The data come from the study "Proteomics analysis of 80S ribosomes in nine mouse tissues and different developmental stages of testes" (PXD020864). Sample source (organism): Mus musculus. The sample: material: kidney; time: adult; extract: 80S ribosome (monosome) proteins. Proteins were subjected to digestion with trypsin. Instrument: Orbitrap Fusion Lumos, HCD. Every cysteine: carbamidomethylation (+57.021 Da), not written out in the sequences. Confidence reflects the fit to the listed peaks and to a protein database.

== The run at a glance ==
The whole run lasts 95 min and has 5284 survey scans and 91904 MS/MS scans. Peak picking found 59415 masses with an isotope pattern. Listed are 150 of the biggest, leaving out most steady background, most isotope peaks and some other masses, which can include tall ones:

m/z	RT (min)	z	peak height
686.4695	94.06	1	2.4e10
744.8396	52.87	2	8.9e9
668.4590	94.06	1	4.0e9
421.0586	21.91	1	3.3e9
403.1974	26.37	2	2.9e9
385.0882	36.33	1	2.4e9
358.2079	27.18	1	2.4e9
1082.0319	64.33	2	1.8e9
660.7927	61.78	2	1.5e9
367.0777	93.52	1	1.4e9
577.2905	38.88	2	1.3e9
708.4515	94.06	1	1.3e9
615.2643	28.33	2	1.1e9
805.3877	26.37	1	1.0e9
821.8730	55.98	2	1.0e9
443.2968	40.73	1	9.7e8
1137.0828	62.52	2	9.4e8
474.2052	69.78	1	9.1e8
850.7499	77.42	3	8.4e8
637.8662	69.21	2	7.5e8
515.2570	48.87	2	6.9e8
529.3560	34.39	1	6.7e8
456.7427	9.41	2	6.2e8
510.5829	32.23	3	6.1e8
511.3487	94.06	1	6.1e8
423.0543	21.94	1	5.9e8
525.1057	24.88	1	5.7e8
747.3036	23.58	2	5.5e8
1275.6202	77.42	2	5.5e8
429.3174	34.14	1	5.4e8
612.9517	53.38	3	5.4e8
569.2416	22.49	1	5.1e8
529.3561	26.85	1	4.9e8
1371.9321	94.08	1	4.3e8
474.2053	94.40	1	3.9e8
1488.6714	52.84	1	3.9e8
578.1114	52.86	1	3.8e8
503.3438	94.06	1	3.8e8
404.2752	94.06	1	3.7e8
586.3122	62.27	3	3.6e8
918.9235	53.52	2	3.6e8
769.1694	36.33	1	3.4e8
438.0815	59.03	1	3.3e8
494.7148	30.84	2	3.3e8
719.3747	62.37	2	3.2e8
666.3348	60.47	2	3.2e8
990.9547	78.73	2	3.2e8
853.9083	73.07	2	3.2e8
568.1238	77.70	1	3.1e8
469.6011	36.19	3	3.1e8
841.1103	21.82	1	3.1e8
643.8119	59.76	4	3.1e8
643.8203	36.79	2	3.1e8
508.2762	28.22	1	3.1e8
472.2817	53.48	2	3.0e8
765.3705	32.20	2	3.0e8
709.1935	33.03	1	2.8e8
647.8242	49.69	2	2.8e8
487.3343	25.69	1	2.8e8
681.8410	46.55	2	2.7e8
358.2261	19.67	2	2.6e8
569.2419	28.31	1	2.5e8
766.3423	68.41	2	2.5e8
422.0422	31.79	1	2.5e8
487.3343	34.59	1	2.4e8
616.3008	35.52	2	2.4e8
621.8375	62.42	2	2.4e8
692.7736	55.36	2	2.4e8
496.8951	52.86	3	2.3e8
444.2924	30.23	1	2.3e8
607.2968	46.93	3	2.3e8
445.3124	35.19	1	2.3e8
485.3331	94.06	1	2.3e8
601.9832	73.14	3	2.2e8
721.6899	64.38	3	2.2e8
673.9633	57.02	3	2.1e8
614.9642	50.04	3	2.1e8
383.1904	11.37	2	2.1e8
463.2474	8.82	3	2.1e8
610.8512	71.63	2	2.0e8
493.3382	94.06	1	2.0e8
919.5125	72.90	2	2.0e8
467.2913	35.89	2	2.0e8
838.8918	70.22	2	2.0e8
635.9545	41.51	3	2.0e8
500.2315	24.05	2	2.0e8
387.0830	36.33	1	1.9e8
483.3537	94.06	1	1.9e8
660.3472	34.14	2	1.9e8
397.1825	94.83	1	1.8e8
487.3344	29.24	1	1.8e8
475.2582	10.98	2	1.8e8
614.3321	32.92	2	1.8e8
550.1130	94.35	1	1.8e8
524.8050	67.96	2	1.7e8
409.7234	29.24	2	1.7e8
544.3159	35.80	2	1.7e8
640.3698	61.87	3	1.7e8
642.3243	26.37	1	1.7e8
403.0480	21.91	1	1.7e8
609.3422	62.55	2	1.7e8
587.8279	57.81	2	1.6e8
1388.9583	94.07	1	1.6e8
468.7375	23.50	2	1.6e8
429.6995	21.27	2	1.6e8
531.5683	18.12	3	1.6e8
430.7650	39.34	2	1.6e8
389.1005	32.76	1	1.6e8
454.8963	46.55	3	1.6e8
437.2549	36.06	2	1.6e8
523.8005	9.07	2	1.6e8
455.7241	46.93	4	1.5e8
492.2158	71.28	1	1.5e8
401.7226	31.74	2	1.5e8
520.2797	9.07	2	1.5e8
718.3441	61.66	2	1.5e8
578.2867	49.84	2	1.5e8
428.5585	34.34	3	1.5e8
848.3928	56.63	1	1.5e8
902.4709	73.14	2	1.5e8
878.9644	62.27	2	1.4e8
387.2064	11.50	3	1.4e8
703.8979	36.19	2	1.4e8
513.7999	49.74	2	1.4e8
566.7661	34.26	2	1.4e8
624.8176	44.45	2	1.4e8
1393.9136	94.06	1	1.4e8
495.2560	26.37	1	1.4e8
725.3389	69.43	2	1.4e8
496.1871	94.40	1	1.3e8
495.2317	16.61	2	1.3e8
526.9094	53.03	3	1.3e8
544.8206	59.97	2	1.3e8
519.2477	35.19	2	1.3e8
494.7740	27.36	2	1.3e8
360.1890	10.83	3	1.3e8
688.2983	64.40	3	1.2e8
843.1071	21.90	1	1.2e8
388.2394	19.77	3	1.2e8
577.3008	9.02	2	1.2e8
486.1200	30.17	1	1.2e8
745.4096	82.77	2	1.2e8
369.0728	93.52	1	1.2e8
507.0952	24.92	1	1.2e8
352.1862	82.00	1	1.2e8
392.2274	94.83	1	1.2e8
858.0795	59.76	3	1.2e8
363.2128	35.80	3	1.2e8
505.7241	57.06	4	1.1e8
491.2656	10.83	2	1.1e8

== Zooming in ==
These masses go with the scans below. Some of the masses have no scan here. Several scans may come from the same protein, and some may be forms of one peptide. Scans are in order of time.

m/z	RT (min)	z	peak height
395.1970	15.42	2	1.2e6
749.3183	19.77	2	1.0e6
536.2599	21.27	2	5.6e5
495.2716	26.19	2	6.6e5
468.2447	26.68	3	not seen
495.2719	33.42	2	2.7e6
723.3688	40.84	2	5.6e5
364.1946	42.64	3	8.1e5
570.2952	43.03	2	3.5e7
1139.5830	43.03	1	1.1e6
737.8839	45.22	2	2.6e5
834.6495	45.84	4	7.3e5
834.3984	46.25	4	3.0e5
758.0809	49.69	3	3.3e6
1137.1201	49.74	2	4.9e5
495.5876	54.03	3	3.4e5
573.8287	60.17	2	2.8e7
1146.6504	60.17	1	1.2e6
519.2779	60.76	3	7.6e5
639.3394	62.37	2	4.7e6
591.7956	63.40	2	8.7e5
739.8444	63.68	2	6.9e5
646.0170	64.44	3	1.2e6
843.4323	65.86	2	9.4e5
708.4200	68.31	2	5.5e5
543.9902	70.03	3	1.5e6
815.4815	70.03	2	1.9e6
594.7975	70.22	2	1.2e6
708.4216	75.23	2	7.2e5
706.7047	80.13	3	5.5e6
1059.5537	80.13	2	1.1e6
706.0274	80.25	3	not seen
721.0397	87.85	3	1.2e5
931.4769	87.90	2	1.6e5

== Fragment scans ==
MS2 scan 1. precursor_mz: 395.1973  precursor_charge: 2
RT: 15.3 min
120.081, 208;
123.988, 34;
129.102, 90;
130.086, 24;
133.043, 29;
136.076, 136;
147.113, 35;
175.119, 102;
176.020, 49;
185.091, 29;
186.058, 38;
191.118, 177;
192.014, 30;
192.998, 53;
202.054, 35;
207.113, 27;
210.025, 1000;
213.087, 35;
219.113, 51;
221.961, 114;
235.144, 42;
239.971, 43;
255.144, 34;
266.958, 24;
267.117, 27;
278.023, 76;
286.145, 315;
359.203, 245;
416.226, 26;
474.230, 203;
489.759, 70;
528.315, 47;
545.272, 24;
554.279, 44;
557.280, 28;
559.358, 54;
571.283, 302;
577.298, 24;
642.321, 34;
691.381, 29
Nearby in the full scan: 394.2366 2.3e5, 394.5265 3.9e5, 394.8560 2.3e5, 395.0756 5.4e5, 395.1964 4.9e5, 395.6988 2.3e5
Leading candidate: FAPDSPR - 0.99
Explained peaks: y5++ (286.145), y5 (571.283), y3 (359.203), immonium F (120.081), y4 (474.230), a2 (191.118), y1 (175.119), b2 (219.113), internal PD (213.087), y2-NH3 (255.144), y6 (642.321), internal SP (185.091)

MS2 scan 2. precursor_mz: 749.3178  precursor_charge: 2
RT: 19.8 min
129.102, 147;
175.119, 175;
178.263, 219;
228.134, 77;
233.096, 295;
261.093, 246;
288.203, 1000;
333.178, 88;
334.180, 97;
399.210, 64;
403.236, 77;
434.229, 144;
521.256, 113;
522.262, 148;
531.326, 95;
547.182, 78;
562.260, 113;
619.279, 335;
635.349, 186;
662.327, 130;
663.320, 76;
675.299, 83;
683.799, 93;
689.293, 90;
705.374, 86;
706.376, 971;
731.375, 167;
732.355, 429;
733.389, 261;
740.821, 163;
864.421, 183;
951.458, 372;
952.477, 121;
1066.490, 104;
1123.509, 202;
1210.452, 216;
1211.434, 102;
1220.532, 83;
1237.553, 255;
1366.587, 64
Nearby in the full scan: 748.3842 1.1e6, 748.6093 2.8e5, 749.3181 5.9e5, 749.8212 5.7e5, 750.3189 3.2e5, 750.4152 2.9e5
Leading candidate: MENGDSMSDKDLR - 0.99
Explained peaks: y2 (288.203), y8 (951.458), y11++ (619.279), a2 (233.096), y6 (733.389), y11 (1237.553), b2 (261.093), b11 (1210.452), y10 (1123.509), y7 (864.421), y1 (175.119), y10++ (562.260), y9 (1066.490), y4 (531.326), y12++ (683.799), y12-NH3++ (675.299), y11-NH3 (1220.532), b5 (547.182), y3 (403.236), y12 (1366.587)

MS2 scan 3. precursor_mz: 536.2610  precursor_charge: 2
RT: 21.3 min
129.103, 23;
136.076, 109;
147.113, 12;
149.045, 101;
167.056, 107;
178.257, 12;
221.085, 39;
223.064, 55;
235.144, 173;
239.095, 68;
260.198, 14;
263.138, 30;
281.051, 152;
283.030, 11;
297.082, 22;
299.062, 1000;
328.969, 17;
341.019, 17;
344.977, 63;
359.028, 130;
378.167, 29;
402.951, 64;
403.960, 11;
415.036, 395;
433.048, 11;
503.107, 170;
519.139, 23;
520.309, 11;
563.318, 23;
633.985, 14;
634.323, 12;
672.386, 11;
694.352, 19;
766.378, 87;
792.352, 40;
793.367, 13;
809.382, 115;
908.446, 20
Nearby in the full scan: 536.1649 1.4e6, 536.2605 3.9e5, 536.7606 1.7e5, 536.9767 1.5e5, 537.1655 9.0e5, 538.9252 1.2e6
Leading candidate: YVDMSAK[Carbamyl]SK - 0.70; else anything else - 0.30
Explained peaks: a2 (235.144), y7 (809.382), immonium Y (136.076), y7-NH3 (792.352), b2 (263.138), b3 (378.167), y1-H2O (129.103), y5 (563.318), y8 (908.446), y6 (694.352), y1 (147.113)

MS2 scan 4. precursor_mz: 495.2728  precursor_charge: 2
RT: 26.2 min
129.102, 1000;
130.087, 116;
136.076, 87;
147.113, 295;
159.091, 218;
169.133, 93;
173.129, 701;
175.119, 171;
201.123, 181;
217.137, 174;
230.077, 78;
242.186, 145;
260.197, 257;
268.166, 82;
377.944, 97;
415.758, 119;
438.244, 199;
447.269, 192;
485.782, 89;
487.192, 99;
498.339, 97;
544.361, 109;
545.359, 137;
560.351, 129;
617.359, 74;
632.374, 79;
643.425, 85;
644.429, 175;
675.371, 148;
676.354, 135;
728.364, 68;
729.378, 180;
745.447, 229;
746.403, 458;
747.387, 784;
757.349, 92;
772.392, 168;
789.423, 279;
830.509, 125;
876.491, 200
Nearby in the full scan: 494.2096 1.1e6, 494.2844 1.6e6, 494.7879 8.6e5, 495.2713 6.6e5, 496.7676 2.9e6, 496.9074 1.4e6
Leading candidate: SLNDITK[Carbamyl]R - 0.90
Explained peaks: a2 (173.129), y6 (789.423), y3 (447.269), b2 (201.123), y1 (175.119), y6-NH3 (772.392), y5 (675.371), y4 (560.351)

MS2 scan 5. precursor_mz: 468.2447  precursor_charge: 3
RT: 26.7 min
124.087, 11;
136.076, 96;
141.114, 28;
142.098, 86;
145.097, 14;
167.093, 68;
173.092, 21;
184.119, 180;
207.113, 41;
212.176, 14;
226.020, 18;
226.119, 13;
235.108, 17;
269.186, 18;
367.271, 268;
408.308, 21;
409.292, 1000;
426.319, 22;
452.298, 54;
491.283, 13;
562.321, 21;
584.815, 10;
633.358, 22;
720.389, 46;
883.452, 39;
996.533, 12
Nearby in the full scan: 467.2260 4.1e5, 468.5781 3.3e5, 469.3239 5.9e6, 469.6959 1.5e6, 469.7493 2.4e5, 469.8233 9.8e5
Leading candidate: YATALYSAASKEK - 0.90
Explained peaks: immonium Y (136.076), y7 (720.389), a2 (207.113), y8 (883.452), y6 (633.358), y5 (562.321), b2 (235.108), y4 (491.283), y9 (996.533), y11++ (584.815)

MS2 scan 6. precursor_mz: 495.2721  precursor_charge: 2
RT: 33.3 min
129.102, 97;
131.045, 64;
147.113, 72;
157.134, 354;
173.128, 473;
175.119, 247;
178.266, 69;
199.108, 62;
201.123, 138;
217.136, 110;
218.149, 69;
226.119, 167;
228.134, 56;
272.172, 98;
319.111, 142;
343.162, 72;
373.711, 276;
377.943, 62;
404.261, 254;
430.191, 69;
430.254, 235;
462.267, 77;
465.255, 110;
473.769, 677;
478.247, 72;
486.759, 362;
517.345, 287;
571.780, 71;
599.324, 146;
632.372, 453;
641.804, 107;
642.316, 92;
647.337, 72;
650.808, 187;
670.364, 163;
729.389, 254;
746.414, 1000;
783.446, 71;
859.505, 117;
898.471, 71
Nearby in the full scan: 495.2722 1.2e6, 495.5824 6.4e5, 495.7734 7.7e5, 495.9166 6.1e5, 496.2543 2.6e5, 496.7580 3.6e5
Leading candidate: [Carbamyl]-SLNDITKR - 0.90
Explained peaks: y6 (746.414), y5 (632.372), prec-NH3++ (486.759), y4 (517.345), y6++ (373.711), y3 (404.261), y6-NH3 (729.389), y1 (175.119), y7++ (430.254), b2-H2O (226.119), y7 (859.505), internal LND (343.162), b1 (131.045), internal LN (228.134)

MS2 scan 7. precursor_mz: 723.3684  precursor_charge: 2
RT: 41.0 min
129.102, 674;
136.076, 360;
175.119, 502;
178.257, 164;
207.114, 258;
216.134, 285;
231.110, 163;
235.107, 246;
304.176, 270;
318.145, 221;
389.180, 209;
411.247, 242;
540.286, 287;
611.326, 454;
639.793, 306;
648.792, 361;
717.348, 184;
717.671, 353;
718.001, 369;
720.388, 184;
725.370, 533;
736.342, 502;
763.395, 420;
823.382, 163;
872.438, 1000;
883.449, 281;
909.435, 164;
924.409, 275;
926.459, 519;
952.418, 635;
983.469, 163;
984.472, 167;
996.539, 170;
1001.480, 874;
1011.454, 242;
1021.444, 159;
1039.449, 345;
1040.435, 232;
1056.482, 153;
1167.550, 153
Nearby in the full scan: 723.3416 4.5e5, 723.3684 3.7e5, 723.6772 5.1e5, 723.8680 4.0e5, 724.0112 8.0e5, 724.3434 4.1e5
Leading candidate: YATALYSAASK[Carbamyl]EK - 0.35; else anything else - 0.65
Explained peaks: y1-H2O (129.102), y8 (926.459), y7 (763.395), immonium Y (136.076), a2 (207.114), b2 (235.107), b3-H2O (318.145), b4-H2O (389.180), y8-NH3 (909.435), b8-H2O (823.382)

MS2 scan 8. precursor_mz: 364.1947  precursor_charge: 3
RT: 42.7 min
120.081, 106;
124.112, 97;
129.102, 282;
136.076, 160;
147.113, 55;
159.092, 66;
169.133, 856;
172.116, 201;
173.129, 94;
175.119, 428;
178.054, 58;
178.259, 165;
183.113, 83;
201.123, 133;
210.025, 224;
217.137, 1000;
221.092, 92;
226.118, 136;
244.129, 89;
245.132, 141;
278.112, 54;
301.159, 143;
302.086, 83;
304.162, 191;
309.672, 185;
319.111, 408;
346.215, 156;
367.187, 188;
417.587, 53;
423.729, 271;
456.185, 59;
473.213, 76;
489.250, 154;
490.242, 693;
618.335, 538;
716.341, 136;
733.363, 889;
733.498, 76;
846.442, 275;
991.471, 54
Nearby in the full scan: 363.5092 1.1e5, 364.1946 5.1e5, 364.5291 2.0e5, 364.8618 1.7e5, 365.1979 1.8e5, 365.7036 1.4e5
Leading candidate: LMLDKWER - 0.99
Explained peaks: a2 (217.137), y5 (733.363), y3 (490.242), y4 (618.335), y1 (175.119), y6 (846.442), y6++ (423.729), y2 (304.162), y5++ (367.187), y4++ (309.672), y7++ (489.250), y4-NH3++ (301.159), b2 (245.132), y5-NH3 (716.341), internal DK (244.129), y3-NH3 (473.213), immonium W (159.092)

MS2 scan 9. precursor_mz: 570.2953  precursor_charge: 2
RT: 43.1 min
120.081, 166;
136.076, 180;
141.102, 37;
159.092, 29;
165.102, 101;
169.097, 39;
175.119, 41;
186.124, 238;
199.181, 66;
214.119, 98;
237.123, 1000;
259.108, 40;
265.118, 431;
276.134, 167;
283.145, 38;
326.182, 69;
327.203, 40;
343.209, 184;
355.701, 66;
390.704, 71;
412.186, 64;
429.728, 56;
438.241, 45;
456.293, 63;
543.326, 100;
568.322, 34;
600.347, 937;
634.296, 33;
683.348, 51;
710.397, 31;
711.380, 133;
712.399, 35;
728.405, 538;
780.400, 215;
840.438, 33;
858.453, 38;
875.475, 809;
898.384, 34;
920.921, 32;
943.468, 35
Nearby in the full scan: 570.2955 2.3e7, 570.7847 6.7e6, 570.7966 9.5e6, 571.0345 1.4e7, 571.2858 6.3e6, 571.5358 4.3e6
Leading candidate: TYFQGSLPAR - 0.99
Explained peaks: a2 (237.123), y6 (600.347), y8 (875.475), y7 (728.405), b2 (265.118), y3 (343.209), immonium Y (136.076), internal FQ (276.134), immonium F (120.081), y7-NH3 (711.380), y5 (543.326), y3-NH3 (326.182), y7-H2O++ (355.701), b3 (412.186), y4 (456.293), y8-NH3++ (429.728), y8++ (438.241), y1 (175.119), internal PA (169.097), y8-NH3 (858.453), internal PA-CO (141.102), y7-H2O (710.397)

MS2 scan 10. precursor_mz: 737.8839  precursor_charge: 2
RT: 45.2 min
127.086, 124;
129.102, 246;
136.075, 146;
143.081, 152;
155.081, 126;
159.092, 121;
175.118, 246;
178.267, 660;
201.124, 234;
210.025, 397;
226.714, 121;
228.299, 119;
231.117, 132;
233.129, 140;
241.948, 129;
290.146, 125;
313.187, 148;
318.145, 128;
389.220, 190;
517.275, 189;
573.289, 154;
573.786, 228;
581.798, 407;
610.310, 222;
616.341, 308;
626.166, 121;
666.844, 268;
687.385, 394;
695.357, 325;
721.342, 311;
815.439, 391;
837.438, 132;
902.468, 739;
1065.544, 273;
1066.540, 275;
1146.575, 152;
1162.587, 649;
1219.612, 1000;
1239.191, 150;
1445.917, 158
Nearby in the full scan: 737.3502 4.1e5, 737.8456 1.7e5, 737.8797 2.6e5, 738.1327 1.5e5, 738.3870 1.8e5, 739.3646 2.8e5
Leading candidate: AAIGPYSQAVQVDR - 0.99
Explained peaks: y11 (1219.612), y8 (902.468), y10 (1162.587), y10++ (581.798), y6 (687.385), y7 (815.439), y5 (616.341), y9 13C (1066.540), y9 (1065.544), y12++ (666.844), y1 (175.118), y11++ (610.310), y3 (389.220), y4 (517.275), y10-NH3++ (573.289), b2 (143.081), b4 (313.187), immonium Y (136.075), internal GPY (318.145), internal GP (155.081), y2 (290.146), internal GP-CO (127.086)

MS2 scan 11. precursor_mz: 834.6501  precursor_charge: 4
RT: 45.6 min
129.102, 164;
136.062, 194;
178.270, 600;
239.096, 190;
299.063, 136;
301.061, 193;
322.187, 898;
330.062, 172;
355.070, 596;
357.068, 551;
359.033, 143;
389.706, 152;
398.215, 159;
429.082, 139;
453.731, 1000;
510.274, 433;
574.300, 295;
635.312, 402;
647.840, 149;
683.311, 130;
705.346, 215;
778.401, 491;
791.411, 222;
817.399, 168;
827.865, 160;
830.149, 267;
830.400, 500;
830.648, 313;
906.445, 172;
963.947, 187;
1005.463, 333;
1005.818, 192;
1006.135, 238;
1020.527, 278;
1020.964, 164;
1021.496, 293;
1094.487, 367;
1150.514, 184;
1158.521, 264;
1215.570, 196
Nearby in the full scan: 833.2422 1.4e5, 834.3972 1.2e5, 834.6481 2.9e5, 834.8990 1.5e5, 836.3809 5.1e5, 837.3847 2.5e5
Leading candidate: ASTRPQHQIQFDEDMDSSLKQEKPTDFR isolated at M+1 - 0.90
Explained peaks: b8++ (453.731), y2 (322.187), prec-NH3++++ 13C (830.400), b7 (778.401), b9++ (510.274), y5 (635.312), y18++ (1094.487), prec-NH3++++ 13C2 (830.648), b10++ (574.300), y8 (1020.527), prec-NH3++++ (830.149), y19++ (1158.521), b12++ (705.346), b8 (906.445), y17++ (1020.964), b4-H2O (398.215), b7++ (389.706), b11++ (647.840)

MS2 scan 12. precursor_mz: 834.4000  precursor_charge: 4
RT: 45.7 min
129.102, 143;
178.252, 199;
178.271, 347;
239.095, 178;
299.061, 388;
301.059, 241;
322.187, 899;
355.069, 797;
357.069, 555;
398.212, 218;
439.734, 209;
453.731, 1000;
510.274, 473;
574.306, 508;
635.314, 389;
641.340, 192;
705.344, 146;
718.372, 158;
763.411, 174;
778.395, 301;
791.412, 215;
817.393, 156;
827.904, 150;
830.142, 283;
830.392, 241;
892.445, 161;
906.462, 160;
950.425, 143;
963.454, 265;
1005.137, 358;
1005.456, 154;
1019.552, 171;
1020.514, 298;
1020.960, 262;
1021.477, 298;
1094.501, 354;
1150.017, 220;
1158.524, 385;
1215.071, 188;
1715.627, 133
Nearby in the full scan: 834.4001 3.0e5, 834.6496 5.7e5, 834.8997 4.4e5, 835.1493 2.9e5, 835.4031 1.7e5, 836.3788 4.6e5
Leading candidate: ASTRPQHQIQFDEDMDSSLKQEKPTDFR - 0.90
Explained peaks: b8++ (453.731), y2 (322.187), b10++ (574.306), b9++ (510.274), y5 (635.314), y19++ (1158.524), b26+++ (1005.137), y18++ (1094.501), b7 (778.395), y8 (1020.514), prec-NH3++++ (830.142), y16++ (963.454), y17++ (1020.960), prec-NH3++++ 13C (830.392), y19-NH3++ (1150.017), b4-H2O (398.212), b6 (641.340), y20++ (1215.071), y6 (763.411), b9 (1019.552), y7 (892.445), b8 (906.462), y12++ (718.372), b12++ (705.344), b16++ (950.425)

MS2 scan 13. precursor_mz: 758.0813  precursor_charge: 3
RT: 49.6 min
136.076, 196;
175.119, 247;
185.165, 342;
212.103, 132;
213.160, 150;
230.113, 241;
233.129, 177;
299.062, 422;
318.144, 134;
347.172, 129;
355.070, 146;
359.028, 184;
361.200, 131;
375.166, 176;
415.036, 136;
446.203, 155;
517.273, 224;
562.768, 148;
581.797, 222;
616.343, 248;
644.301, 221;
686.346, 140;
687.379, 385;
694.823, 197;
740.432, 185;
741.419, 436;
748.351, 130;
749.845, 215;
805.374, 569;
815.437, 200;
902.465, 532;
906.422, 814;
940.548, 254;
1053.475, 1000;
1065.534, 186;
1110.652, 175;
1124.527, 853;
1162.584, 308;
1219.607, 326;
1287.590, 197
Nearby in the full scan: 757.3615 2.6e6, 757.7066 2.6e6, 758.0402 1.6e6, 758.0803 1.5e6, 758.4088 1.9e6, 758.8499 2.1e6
Relative to scan 10, this peptide measures about 797.47 Da heavier. Shared peaks include scan 10's y5, y6, y7, y8, y9, y10, y10++ and y11. Moved by the same mass: that scan's b2 to 940.548 (b10 here), b4 to 1110.652 (b12 here).
Leading candidate: VISTTKAPAAIGPYSQAVQVDR - 0.99
Explained peaks: y8 (902.465), y6 (687.379), a2 (185.165), y11 (1219.607), y10 (1162.584), b10 (940.548), y5 (616.343), y1 (175.119), y4 (517.273), y10++ (581.797), y7 (815.437), immonium Y (136.076), y9 (1065.534), b12 (1110.652), b2 (213.160), internal GPY (318.144)
Probable co-eluting peptide: GATYAFTGSHYWR (2+), giving b3 (230.113), y2 (361.200), y5 (748.351), y6 (805.374), y7 (906.422), y9 (1124.527), y10 (1287.590)

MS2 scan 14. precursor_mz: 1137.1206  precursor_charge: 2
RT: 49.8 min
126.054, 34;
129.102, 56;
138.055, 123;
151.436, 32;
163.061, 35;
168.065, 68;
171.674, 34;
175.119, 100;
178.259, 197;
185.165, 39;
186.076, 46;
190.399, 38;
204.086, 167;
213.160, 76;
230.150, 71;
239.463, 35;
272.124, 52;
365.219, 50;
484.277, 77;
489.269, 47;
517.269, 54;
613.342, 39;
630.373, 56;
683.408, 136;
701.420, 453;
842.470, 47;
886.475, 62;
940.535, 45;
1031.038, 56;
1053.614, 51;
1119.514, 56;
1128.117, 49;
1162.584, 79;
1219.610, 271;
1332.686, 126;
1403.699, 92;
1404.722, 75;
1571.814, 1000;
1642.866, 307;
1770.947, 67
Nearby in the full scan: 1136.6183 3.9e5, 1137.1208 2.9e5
Leading candidate: VISTTKAPAAIGPYSQAVQVDR isolated at M+1 - 0.90
Explained peaks: y15 (1571.814), b7 (701.420), y16 (1642.866), y11 (1219.610), b7-H2O (683.408), y12 (1332.686), y1 (175.119), y10 (1162.584), b5-H2O (484.277), b2 (213.160), internal TK (230.150), y17 (1770.947), b6 (630.373), y4 (517.269), b11 (1053.614), prec-NH3++ (1128.117), b10 (940.535), a2 (185.165)

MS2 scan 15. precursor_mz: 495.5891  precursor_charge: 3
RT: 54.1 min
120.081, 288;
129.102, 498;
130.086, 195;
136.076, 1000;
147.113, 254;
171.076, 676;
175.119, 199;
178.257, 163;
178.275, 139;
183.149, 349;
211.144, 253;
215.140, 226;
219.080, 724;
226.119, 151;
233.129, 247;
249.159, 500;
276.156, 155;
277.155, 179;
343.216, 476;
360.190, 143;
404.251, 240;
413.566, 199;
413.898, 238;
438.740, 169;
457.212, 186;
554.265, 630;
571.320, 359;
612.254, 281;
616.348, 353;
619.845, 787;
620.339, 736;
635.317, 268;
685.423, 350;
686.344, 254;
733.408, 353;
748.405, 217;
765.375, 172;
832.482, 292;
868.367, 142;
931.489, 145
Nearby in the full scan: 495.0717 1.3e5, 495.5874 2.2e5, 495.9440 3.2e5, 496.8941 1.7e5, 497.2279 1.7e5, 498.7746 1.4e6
Leading candidate: DMPPLMDPALKEK - 0.99
Explained peaks: y11++ (619.845), a2 (219.080), b5 (554.265), y1-H2O (129.102), y6++ (343.216), y10++ (571.320), y6 (685.423), y1 (147.113), y3 (404.251), y11+++ 13C (413.898), y11+++ (413.566), y1-NH3 (130.086), internal PLMD (457.212), y2 (276.156), y8 (931.489)

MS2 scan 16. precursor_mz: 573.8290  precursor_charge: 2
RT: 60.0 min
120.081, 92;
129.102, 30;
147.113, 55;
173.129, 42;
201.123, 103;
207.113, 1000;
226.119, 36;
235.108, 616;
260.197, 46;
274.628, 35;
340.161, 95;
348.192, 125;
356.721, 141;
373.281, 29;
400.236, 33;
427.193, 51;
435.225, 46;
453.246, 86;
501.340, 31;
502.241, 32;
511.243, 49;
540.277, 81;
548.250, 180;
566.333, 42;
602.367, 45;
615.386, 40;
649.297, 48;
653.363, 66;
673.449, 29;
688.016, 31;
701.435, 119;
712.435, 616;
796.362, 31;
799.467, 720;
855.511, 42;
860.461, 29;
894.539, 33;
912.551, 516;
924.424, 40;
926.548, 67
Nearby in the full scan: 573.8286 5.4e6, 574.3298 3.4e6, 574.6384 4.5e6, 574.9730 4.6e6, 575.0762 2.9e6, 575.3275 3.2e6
Leading candidate: SFLSPNQILK - 0.99
Explained peaks: a2 (207.113), y7 (799.467), b2 (235.108), y6 (712.435), y8 (912.551), y6++ (356.721), b3 (348.192), internal LS (201.123), internal PNQ (340.161), immonium F (120.081), internal PNQI (453.246), y1 (147.113), internal SPNQ (427.193), b4 (435.225), y2 (260.197), internal PNQIL (566.333), internal LS-CO (173.129), y5 (615.386), y7++ (400.236), y8-H2O (894.539), y4 (501.340), y1-H2O (129.102), y3 (373.281)
Probable co-eluting peptide: KGVLFGVPGAFTPGCSK (3+), giving y5 (548.250), b6 (602.367), y6 (649.297), b7 (701.435), y7 (796.362), b9 (855.511), y9 (924.424), b10 (926.548)

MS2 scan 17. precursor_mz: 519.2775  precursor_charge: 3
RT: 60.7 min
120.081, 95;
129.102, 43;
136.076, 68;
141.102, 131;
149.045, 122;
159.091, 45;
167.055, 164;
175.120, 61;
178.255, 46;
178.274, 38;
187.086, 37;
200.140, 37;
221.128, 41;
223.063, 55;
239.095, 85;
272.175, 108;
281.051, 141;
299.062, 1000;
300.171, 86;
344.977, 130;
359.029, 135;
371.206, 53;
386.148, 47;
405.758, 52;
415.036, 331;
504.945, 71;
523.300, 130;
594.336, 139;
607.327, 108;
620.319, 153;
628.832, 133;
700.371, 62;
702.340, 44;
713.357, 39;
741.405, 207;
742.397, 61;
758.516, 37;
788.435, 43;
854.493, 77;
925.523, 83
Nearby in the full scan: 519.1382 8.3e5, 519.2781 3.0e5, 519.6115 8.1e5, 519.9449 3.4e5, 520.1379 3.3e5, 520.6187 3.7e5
Leading candidate: [Carbamyl]-LWCKAIFAGYKR - 0.70; else LWCK[Carbamyl]AIFAGYKR - 0.20
Explained peaks (best match): y6 (741.405), y5 (594.336), y4 (523.300), y10++ (607.327), immonium F (120.081), y8 (925.523), y7 (854.493), immonium Y (136.076), y11++ (700.371), y1 (175.120), y6++ (371.206), immonium W (159.091), b5 (702.340), a1 (129.102)

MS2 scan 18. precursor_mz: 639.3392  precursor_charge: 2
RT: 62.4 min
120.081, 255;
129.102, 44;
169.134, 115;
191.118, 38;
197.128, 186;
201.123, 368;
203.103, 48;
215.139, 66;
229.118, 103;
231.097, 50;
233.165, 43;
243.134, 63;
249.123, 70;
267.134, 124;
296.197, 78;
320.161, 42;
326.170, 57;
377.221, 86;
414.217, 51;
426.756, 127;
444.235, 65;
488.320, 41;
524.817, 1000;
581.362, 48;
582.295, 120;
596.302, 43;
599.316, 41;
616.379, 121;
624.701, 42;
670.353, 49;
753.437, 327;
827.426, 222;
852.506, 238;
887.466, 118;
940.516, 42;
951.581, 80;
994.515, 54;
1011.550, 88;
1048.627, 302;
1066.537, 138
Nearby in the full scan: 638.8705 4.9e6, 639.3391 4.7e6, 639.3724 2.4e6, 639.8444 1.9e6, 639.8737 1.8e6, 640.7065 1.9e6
Leading candidate: DILKENNIAFT - 0.90
Explained peaks: a2 (201.123), immonium F (120.081), b7 (827.426), y2 (267.134), b2 (229.118), b9 (1011.550), y2-H2O (249.123), b9-NH3 (994.515), b7++ (414.217), b8 (940.516), y3-H2O (320.161)
Probable co-eluting peptide: DIPVVHQLLSR (2+), giving b3 (326.170), y4 (488.320), y5 (616.379), y6 (753.437), y7 (852.506), y9 (1048.627)

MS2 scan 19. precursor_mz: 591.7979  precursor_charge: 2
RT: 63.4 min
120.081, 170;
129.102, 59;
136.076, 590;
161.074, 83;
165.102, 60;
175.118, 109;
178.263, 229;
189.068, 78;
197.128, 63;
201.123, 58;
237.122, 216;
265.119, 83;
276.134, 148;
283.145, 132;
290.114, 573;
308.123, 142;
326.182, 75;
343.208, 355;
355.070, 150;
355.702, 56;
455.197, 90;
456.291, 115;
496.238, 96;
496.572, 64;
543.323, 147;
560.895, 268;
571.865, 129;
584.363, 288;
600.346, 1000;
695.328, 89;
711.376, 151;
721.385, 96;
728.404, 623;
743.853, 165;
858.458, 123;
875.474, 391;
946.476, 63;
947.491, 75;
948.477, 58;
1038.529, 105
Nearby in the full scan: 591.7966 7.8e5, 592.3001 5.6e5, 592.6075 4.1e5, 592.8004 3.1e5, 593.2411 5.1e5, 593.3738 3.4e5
Against scan 9, the neutral mass is about 43.01 Da heavier. Shared peaks include scan 9's y1, y3, y4, y5, y6, y7 and y8. Moved by the same mass: that scan's b2 to 308.123, b3 to 455.197.
Leading candidate: [Carbamyl]-TYFQGSLPAR - 0.90
Explained peaks: y6 (600.346), y7 (728.404), immonium Y (136.076), b2-H2O (290.114), y8 (875.474), y3 (343.208), immonium F (120.081), y7-NH3 (711.376), internal FQ (276.134), y5 (543.323), b2 (308.123), y4 (456.291), y1 (175.118), y9 (1038.529), b3 (455.197), y3-NH3 (326.182), internal SL (201.123), y7-H2O++ (355.702)

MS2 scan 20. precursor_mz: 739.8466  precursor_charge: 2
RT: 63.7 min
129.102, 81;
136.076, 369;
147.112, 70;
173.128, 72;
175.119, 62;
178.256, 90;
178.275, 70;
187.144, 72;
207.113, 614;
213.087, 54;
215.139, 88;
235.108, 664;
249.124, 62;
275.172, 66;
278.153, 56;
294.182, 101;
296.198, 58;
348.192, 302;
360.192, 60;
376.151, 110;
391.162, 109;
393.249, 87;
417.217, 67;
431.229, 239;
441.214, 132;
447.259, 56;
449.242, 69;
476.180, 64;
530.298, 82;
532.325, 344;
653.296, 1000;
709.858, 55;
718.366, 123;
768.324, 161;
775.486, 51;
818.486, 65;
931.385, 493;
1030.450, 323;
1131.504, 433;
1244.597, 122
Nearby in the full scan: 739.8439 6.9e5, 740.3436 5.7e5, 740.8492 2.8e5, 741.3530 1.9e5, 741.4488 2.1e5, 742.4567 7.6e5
Leading candidate: AYLTVYDPDYMK - 0.99
Explained peaks: y5 (653.296), b2 (235.108), a2 (207.113), y7 (931.385), y9 (1131.504), immonium Y (136.076), y8 (1030.450), b3 (348.192), b4-H2O (431.229), y6 (768.324), y3 (441.214), y10 (1244.597), y6-NH3++ (376.151), internal LT (215.139), b5-H2O (530.298), y1-H2O (129.102), internal LT-CO (187.144), y1 (147.112), b4 (449.242), y2 (278.153), internal DP (213.087)

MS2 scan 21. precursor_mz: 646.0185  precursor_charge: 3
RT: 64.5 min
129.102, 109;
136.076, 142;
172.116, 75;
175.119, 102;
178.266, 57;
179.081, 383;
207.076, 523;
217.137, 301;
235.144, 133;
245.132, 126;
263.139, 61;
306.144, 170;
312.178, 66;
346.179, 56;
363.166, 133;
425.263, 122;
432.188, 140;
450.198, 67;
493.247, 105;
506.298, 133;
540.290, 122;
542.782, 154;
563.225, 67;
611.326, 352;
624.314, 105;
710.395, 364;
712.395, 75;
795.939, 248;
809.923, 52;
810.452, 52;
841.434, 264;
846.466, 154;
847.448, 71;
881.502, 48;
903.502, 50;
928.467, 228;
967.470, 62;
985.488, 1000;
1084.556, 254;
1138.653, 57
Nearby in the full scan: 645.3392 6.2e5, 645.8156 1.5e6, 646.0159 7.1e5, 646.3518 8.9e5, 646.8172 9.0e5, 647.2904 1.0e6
Leading candidate: MLTPAFHYDILKPYVK - 0.90
Explained peaks: a2 (217.137), y13++ (795.939), y14++ (846.466), immonium Y (136.076), y4 (506.298), b2 (245.132), y1-H2O (129.102), y9 (1138.653), b3 (346.179)

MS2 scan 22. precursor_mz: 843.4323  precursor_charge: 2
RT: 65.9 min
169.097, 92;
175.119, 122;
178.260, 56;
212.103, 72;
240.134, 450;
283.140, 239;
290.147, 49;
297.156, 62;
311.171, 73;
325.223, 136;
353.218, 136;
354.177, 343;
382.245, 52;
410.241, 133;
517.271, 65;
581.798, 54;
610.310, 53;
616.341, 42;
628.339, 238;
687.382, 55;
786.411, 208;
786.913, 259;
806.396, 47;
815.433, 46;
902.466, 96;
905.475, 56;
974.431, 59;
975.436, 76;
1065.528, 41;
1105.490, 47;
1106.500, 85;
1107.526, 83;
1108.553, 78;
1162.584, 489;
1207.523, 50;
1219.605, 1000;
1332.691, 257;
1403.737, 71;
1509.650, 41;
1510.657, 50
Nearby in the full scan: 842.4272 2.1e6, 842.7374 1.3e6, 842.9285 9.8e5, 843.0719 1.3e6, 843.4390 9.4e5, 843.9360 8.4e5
Relative to scan 10, this peptide measures about 211.10 Da heavier. The peaks in common include that scan's y6, y7, y8, y9, y10, y10++, y11 and y11++. Moved by the same mass: scan 10's b2 to 354.177 (b4 here).
Leading candidate: [Carbamyl]-APAAIGPYSQAVQVDR - 0.85; else anything else - 0.15
Explained peaks: y11 (1219.605), y10 (1162.584), internal PAA (240.134), b4 (354.177), y15++ 13C (786.913), y12 (1332.691), b3 (283.140), y15++ (786.411), internal PAAI (353.218), internal PAAIG (410.241), y1 (175.119), y8 (902.466), internal PA (169.097), b2 (212.103), y13 (1403.737), y4 (517.271), y6 (687.382), y10++ (581.798), y11++ (610.310), y2 (290.147), y7 (815.433), y5 (616.341), y9 (1065.528)

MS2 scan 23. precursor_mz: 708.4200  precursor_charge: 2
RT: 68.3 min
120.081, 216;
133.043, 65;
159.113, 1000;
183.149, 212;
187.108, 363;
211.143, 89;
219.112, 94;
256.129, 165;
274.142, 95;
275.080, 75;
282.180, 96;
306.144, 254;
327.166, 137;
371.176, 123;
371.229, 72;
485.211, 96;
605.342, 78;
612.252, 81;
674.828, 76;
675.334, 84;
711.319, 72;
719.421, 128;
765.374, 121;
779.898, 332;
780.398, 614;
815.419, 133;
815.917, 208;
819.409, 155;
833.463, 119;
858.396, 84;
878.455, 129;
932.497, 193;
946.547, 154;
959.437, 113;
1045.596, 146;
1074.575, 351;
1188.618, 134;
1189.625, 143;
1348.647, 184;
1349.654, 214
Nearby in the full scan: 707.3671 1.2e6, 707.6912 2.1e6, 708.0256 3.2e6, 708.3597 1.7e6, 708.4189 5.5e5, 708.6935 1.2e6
Leading candidate: VSLAVLNPYIK[Carbamyl]R - 0.40; else anything else - 0.60
Explained peaks: a2 (159.113), b2 (187.108), y7 (946.547), y5 (719.421), y6 (833.463), b3-H2O (282.180), y4-NH3 (605.342), b4 (371.229)

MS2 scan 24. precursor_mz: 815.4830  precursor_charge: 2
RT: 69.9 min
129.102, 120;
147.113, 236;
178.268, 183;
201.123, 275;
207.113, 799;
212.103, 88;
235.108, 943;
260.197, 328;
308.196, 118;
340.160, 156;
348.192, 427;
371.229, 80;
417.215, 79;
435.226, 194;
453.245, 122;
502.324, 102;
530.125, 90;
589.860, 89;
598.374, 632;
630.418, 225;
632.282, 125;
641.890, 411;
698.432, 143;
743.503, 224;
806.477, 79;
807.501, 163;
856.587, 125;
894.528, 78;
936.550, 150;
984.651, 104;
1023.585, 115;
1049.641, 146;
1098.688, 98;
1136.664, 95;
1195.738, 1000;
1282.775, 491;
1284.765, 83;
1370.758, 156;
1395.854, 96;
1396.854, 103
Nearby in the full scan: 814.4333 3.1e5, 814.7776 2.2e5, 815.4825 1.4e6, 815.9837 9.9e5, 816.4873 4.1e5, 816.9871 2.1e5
Compared with scan 16, the neutral mass is about 483.31 Da heavier. Shared peaks include scan 16's b2, b3, b4, y1 and y2. Shifted by that mass, divided by the ion's charge: that scan's y3 to 856.587 (y7 here), y4 to 984.651 (y8 here), y5 to 1098.688 (y9 here), y6 to 1195.738 (y10 here), y6++ to 598.374 (y10++ here).
Leading candidate: SFLSPNQILKLEIK - 0.99
Explained peaks: y10 (1195.738), b2 (235.108), a2 (207.113), y10++ (598.374), y11 (1282.775), b3 (348.192), y11++ (641.890), y2 (260.197), internal LS (201.123), y1 (147.113), y5 (630.418), y6 (743.503), b4 (435.226), internal PNQ (340.160), b12 (1370.758), y12++ (698.432), y7 (856.587), internal PNQI (453.245), y1-H2O (129.102), y8 (984.651), y12 13C (1396.854), y4 (502.324), y9 (1098.688), y12 (1395.854), y10-NH3++ (589.860), internal PN (212.103), y3-H2O (371.229), b4-H2O (417.215), prec-H2O++ (806.477)

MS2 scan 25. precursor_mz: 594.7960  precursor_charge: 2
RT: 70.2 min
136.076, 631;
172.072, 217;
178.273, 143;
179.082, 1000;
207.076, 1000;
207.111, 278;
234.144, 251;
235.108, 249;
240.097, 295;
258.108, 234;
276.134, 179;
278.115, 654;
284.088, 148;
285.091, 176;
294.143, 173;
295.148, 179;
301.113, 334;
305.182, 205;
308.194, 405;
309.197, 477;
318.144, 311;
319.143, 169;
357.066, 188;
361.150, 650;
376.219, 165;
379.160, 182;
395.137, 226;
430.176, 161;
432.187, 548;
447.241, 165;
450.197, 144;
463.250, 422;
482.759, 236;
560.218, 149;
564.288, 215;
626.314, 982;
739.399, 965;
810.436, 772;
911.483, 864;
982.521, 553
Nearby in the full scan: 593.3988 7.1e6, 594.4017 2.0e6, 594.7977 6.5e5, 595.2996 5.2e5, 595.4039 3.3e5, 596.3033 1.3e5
Leading candidate: [Carbamyl]-YATALYSAASK - 0.90
Explained peaks: a1 (179.082), b1 (207.076), y6 (626.314), y7 (739.399), y9 (911.483), y8 (810.436), b2 (278.115), b3-H2O (361.150), immonium Y (136.076), y10 (982.521), b4-H2O (432.187), y5 (463.250), y2 (234.144), y10-H2O++ (482.759), y3 (305.182), b3 (379.160), y9-H2O++ (447.241), y4 (376.219), b4 (450.197)

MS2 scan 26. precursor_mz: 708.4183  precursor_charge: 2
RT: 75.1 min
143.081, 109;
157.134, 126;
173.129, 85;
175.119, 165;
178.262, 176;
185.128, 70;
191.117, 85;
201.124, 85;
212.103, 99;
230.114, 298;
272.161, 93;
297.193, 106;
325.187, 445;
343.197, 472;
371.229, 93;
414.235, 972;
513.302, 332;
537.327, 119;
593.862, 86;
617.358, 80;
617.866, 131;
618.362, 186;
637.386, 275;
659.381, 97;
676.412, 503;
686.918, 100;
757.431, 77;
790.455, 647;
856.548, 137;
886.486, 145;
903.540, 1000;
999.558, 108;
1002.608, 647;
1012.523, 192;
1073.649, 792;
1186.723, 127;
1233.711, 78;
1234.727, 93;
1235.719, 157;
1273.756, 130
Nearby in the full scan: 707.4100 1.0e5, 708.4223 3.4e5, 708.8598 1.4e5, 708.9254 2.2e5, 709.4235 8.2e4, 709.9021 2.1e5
Leading candidate: [Carbamyl]-VSLAVLNPYIKR - 0.90
Explained peaks: y7 (903.540), b4 (414.235), y9 (1073.649), y6 (790.455), y8 (1002.608), y5 (676.412), b3 (343.197), b3-H2O (325.187), b5 (513.302), b2 (230.114), y11++ (637.386), y1 (175.119), y11 (1273.756), y10 (1186.723), internal LA-CO (157.134), y9++ (537.327), b1 (143.081), b2-H2O (212.103), y5-NH3 (659.381), internal SLA (272.161), internal SLAV (371.229), y10++ (593.862), internal SL-CO (173.129), internal SL (201.124), internal LA (185.128)

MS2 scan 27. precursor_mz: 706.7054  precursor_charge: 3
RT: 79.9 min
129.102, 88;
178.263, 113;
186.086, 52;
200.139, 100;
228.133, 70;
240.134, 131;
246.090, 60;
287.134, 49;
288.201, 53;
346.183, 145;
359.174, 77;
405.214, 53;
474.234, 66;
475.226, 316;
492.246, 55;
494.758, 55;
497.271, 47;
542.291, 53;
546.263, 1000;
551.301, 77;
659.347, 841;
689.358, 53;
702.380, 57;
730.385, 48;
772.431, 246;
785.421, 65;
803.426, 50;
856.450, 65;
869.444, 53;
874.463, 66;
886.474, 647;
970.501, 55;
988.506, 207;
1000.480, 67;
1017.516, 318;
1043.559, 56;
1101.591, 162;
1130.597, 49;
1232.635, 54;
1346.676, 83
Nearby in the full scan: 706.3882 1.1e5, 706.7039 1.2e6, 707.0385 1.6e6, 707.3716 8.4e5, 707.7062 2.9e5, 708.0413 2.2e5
Leading candidate: EKFSPLTANLMNLLAENGR - 0.99
Explained peaks: y5 (546.263), y6 (659.347), y8 (886.474), y9 (1017.516), y4 (475.226), y7 (772.431), b9 (988.506), b10 (1101.591), y3 (346.183), b2-H2O (240.134), internal NL-CO (200.139), b12 (1346.676), b10++ (551.301), internal NLM (359.174), internal NL (228.133), y9-NH3 (1000.480), b8 (874.463), b4-H2O (474.234), b7-H2O (785.421), b8-H2O (856.450), internal MN (246.090), b6 (702.380), b9-H2O (970.501), b9++ (494.758), b4 (492.246), b11 (1232.635), b3 (405.214), y8-NH3 (869.444), b10-H2O++ (542.291), internal AN (186.086), b7 (803.426), internal TAN (287.134), y10 (1130.597), b13++ (730.385), internal PLTAN (497.271)

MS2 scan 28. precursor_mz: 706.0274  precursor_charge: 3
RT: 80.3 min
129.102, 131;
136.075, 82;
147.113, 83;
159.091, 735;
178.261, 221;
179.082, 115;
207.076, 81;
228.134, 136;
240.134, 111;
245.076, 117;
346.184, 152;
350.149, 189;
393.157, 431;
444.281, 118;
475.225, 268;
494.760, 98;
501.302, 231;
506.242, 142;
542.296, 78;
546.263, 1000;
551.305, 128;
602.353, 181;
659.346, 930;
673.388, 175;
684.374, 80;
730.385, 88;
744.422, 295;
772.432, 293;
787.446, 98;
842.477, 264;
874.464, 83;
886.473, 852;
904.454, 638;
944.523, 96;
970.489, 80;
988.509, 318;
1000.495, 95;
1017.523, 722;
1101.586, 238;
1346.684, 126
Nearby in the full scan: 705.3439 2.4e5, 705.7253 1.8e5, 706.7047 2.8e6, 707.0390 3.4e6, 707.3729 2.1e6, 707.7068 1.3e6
Leading candidate: no peptide assigned

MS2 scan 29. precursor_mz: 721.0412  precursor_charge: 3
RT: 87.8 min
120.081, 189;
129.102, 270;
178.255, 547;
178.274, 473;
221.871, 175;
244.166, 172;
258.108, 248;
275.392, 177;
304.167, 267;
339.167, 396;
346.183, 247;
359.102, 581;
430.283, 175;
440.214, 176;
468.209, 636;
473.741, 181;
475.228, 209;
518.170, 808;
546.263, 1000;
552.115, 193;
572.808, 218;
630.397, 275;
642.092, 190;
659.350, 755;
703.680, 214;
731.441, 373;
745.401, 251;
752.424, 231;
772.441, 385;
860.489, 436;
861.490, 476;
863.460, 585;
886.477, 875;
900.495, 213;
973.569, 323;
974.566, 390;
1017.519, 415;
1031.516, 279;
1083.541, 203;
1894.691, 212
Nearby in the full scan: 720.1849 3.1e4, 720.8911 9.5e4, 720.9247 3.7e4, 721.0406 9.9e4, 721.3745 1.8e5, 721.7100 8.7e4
Leading candidate: [Carbamyl]-EKFSPLTANLMNLLAENGR - 0.35; else EK[Carbamyl]FSPLTANLMNLLAENGR - 0.25; else anything else - 0.40
Explained peaks (best match): y5 (546.263), y8 (886.477), y6 (659.350), y9 (1017.519), y7 (772.441), b9 (1031.516), b6 (745.401), y3 (346.183), b10++ (572.808), y4 (475.228), immonium F (120.081)

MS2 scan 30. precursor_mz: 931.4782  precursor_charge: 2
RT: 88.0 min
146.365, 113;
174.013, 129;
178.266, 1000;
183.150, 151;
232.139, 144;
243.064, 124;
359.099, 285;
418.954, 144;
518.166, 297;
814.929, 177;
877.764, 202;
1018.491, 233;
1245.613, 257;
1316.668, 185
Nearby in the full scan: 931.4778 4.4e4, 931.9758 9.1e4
Leading candidate: FSPLTANLMNLLAEN[Deamidated]GR - 0.80; else anything else - 0.20
Explained peaks: y11 (1245.613), y9 (1018.491), y12 (1316.668), y2 (232.139)

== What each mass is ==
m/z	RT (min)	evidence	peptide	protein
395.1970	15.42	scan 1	FAPDSPR	Cyp4a10
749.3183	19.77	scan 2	MENGDSMSDKDLR	Cyp4a10
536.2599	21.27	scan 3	YVDMSAK[Carbamyl]SK (uncertain)	Atp5po, if the peptide is right
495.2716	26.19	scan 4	SLNDITK[Carbamyl]R	Atp5po
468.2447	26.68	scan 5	YATALYSAASKEK	Atp5po
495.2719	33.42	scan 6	[Carbamyl]-SLNDITKR	Atp5po
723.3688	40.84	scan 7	YATALYSAASK[Carbamyl]EK (only a guess)	Atp5po, if the peptide is right
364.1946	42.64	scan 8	LMLDKWER	Cyp4a10
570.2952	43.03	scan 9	TYFQGSLPAR	Rida
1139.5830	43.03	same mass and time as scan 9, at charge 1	TYFQGSLPAR	Rida
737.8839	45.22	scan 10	AAIGPYSQAVQVDR	Rida
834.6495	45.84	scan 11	ASTRPQHQIQFDEDMDSSLKQEKPTDFR isolated at M+1	Mrps31
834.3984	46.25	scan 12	ASTRPQHQIQFDEDMDSSLKQEKPTDFR	Mrps31
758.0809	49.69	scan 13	VISTTKAPAAIGPYSQAVQVDR	Rida
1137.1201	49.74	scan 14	VISTTKAPAAIGPYSQAVQVDR isolated at M+1	Rida
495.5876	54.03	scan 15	DMPPLMDPALKEK	Gstt3
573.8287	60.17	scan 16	SFLSPNQILK	Atp5po
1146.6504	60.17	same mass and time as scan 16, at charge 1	SFLSPNQILK	Atp5po
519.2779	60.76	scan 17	[Carbamyl]-LWCKAIFAGYKR (site uncertain)	Rpl35a
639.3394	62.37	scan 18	DILKENNIAFT	Mrps31
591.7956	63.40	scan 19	[Carbamyl]-TYFQGSLPAR	Rida
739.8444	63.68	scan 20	AYLTVYDPDYMK	Cyp4a10
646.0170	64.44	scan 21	MLTPAFHYDILKPYVK	Cyp4a10 (or a close relative)
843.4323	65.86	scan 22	[Carbamyl]-APAAIGPYSQAVQVDR	Rida
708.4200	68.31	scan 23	VSLAVLNPYIK[Carbamyl]R (only a guess)	Atp5po, if the peptide is right
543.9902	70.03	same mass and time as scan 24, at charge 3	SFLSPNQILKLEIK	Atp5po
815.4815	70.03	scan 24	SFLSPNQILKLEIK	Atp5po
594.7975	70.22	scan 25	[Carbamyl]-YATALYSAASK	Atp5po
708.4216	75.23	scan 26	[Carbamyl]-VSLAVLNPYIKR	Atp5po
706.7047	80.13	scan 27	EKFSPLTANLMNLLAENGR	Atp5po
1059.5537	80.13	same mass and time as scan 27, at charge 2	EKFSPLTANLMNLLAENGR	Atp5po
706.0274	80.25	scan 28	no label	-
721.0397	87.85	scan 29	[Carbamyl]-EKFSPLTANLMNLLAENGR (only a guess)	Atp5po, if the peptide is right
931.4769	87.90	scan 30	FSPLTANLMNLLAEN[Deamidated]GR (uncertain)	Atp5po, if the peptide is right

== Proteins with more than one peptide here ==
- Scans 1, 2, 8, 20 and 21: 5 peptides of Cytochrome P450 4A10 (Cyp4a10, O88833). These scans cover residues 94-105, 144-159, 167-174, 299-311 and 435-441 of its 509 residues. 1 of the peptides could also come from a close relative.
- Scans 4, 5, 6, 16, 24, 25, 26 and 27: 7 peptides of ATP synthase peripheral stalk subunit OSCP, mitochondrial (Atp5po, Q9DB20). These scans cover residues 41-53, 74-85, 91-117 and 163-176 of its 213 residues. Scans 3, 7, 23, 29 and 30 may belong here too.
- Scans 9, 10, 13, 14, 19 and 22: 4 peptides of 2-iminobutanoate/2-iminopropanoate deaminase (Rida, P52760). These scans cover residues 8-29 and 98-107 of its 135 residues.
- Scans 11, 12 and 18: 2 peptides of Small ribosomal subunit protein mS31 (Mrps31, Q61733). These scans cover residues 207-234 and 374-384 of its 384 residues.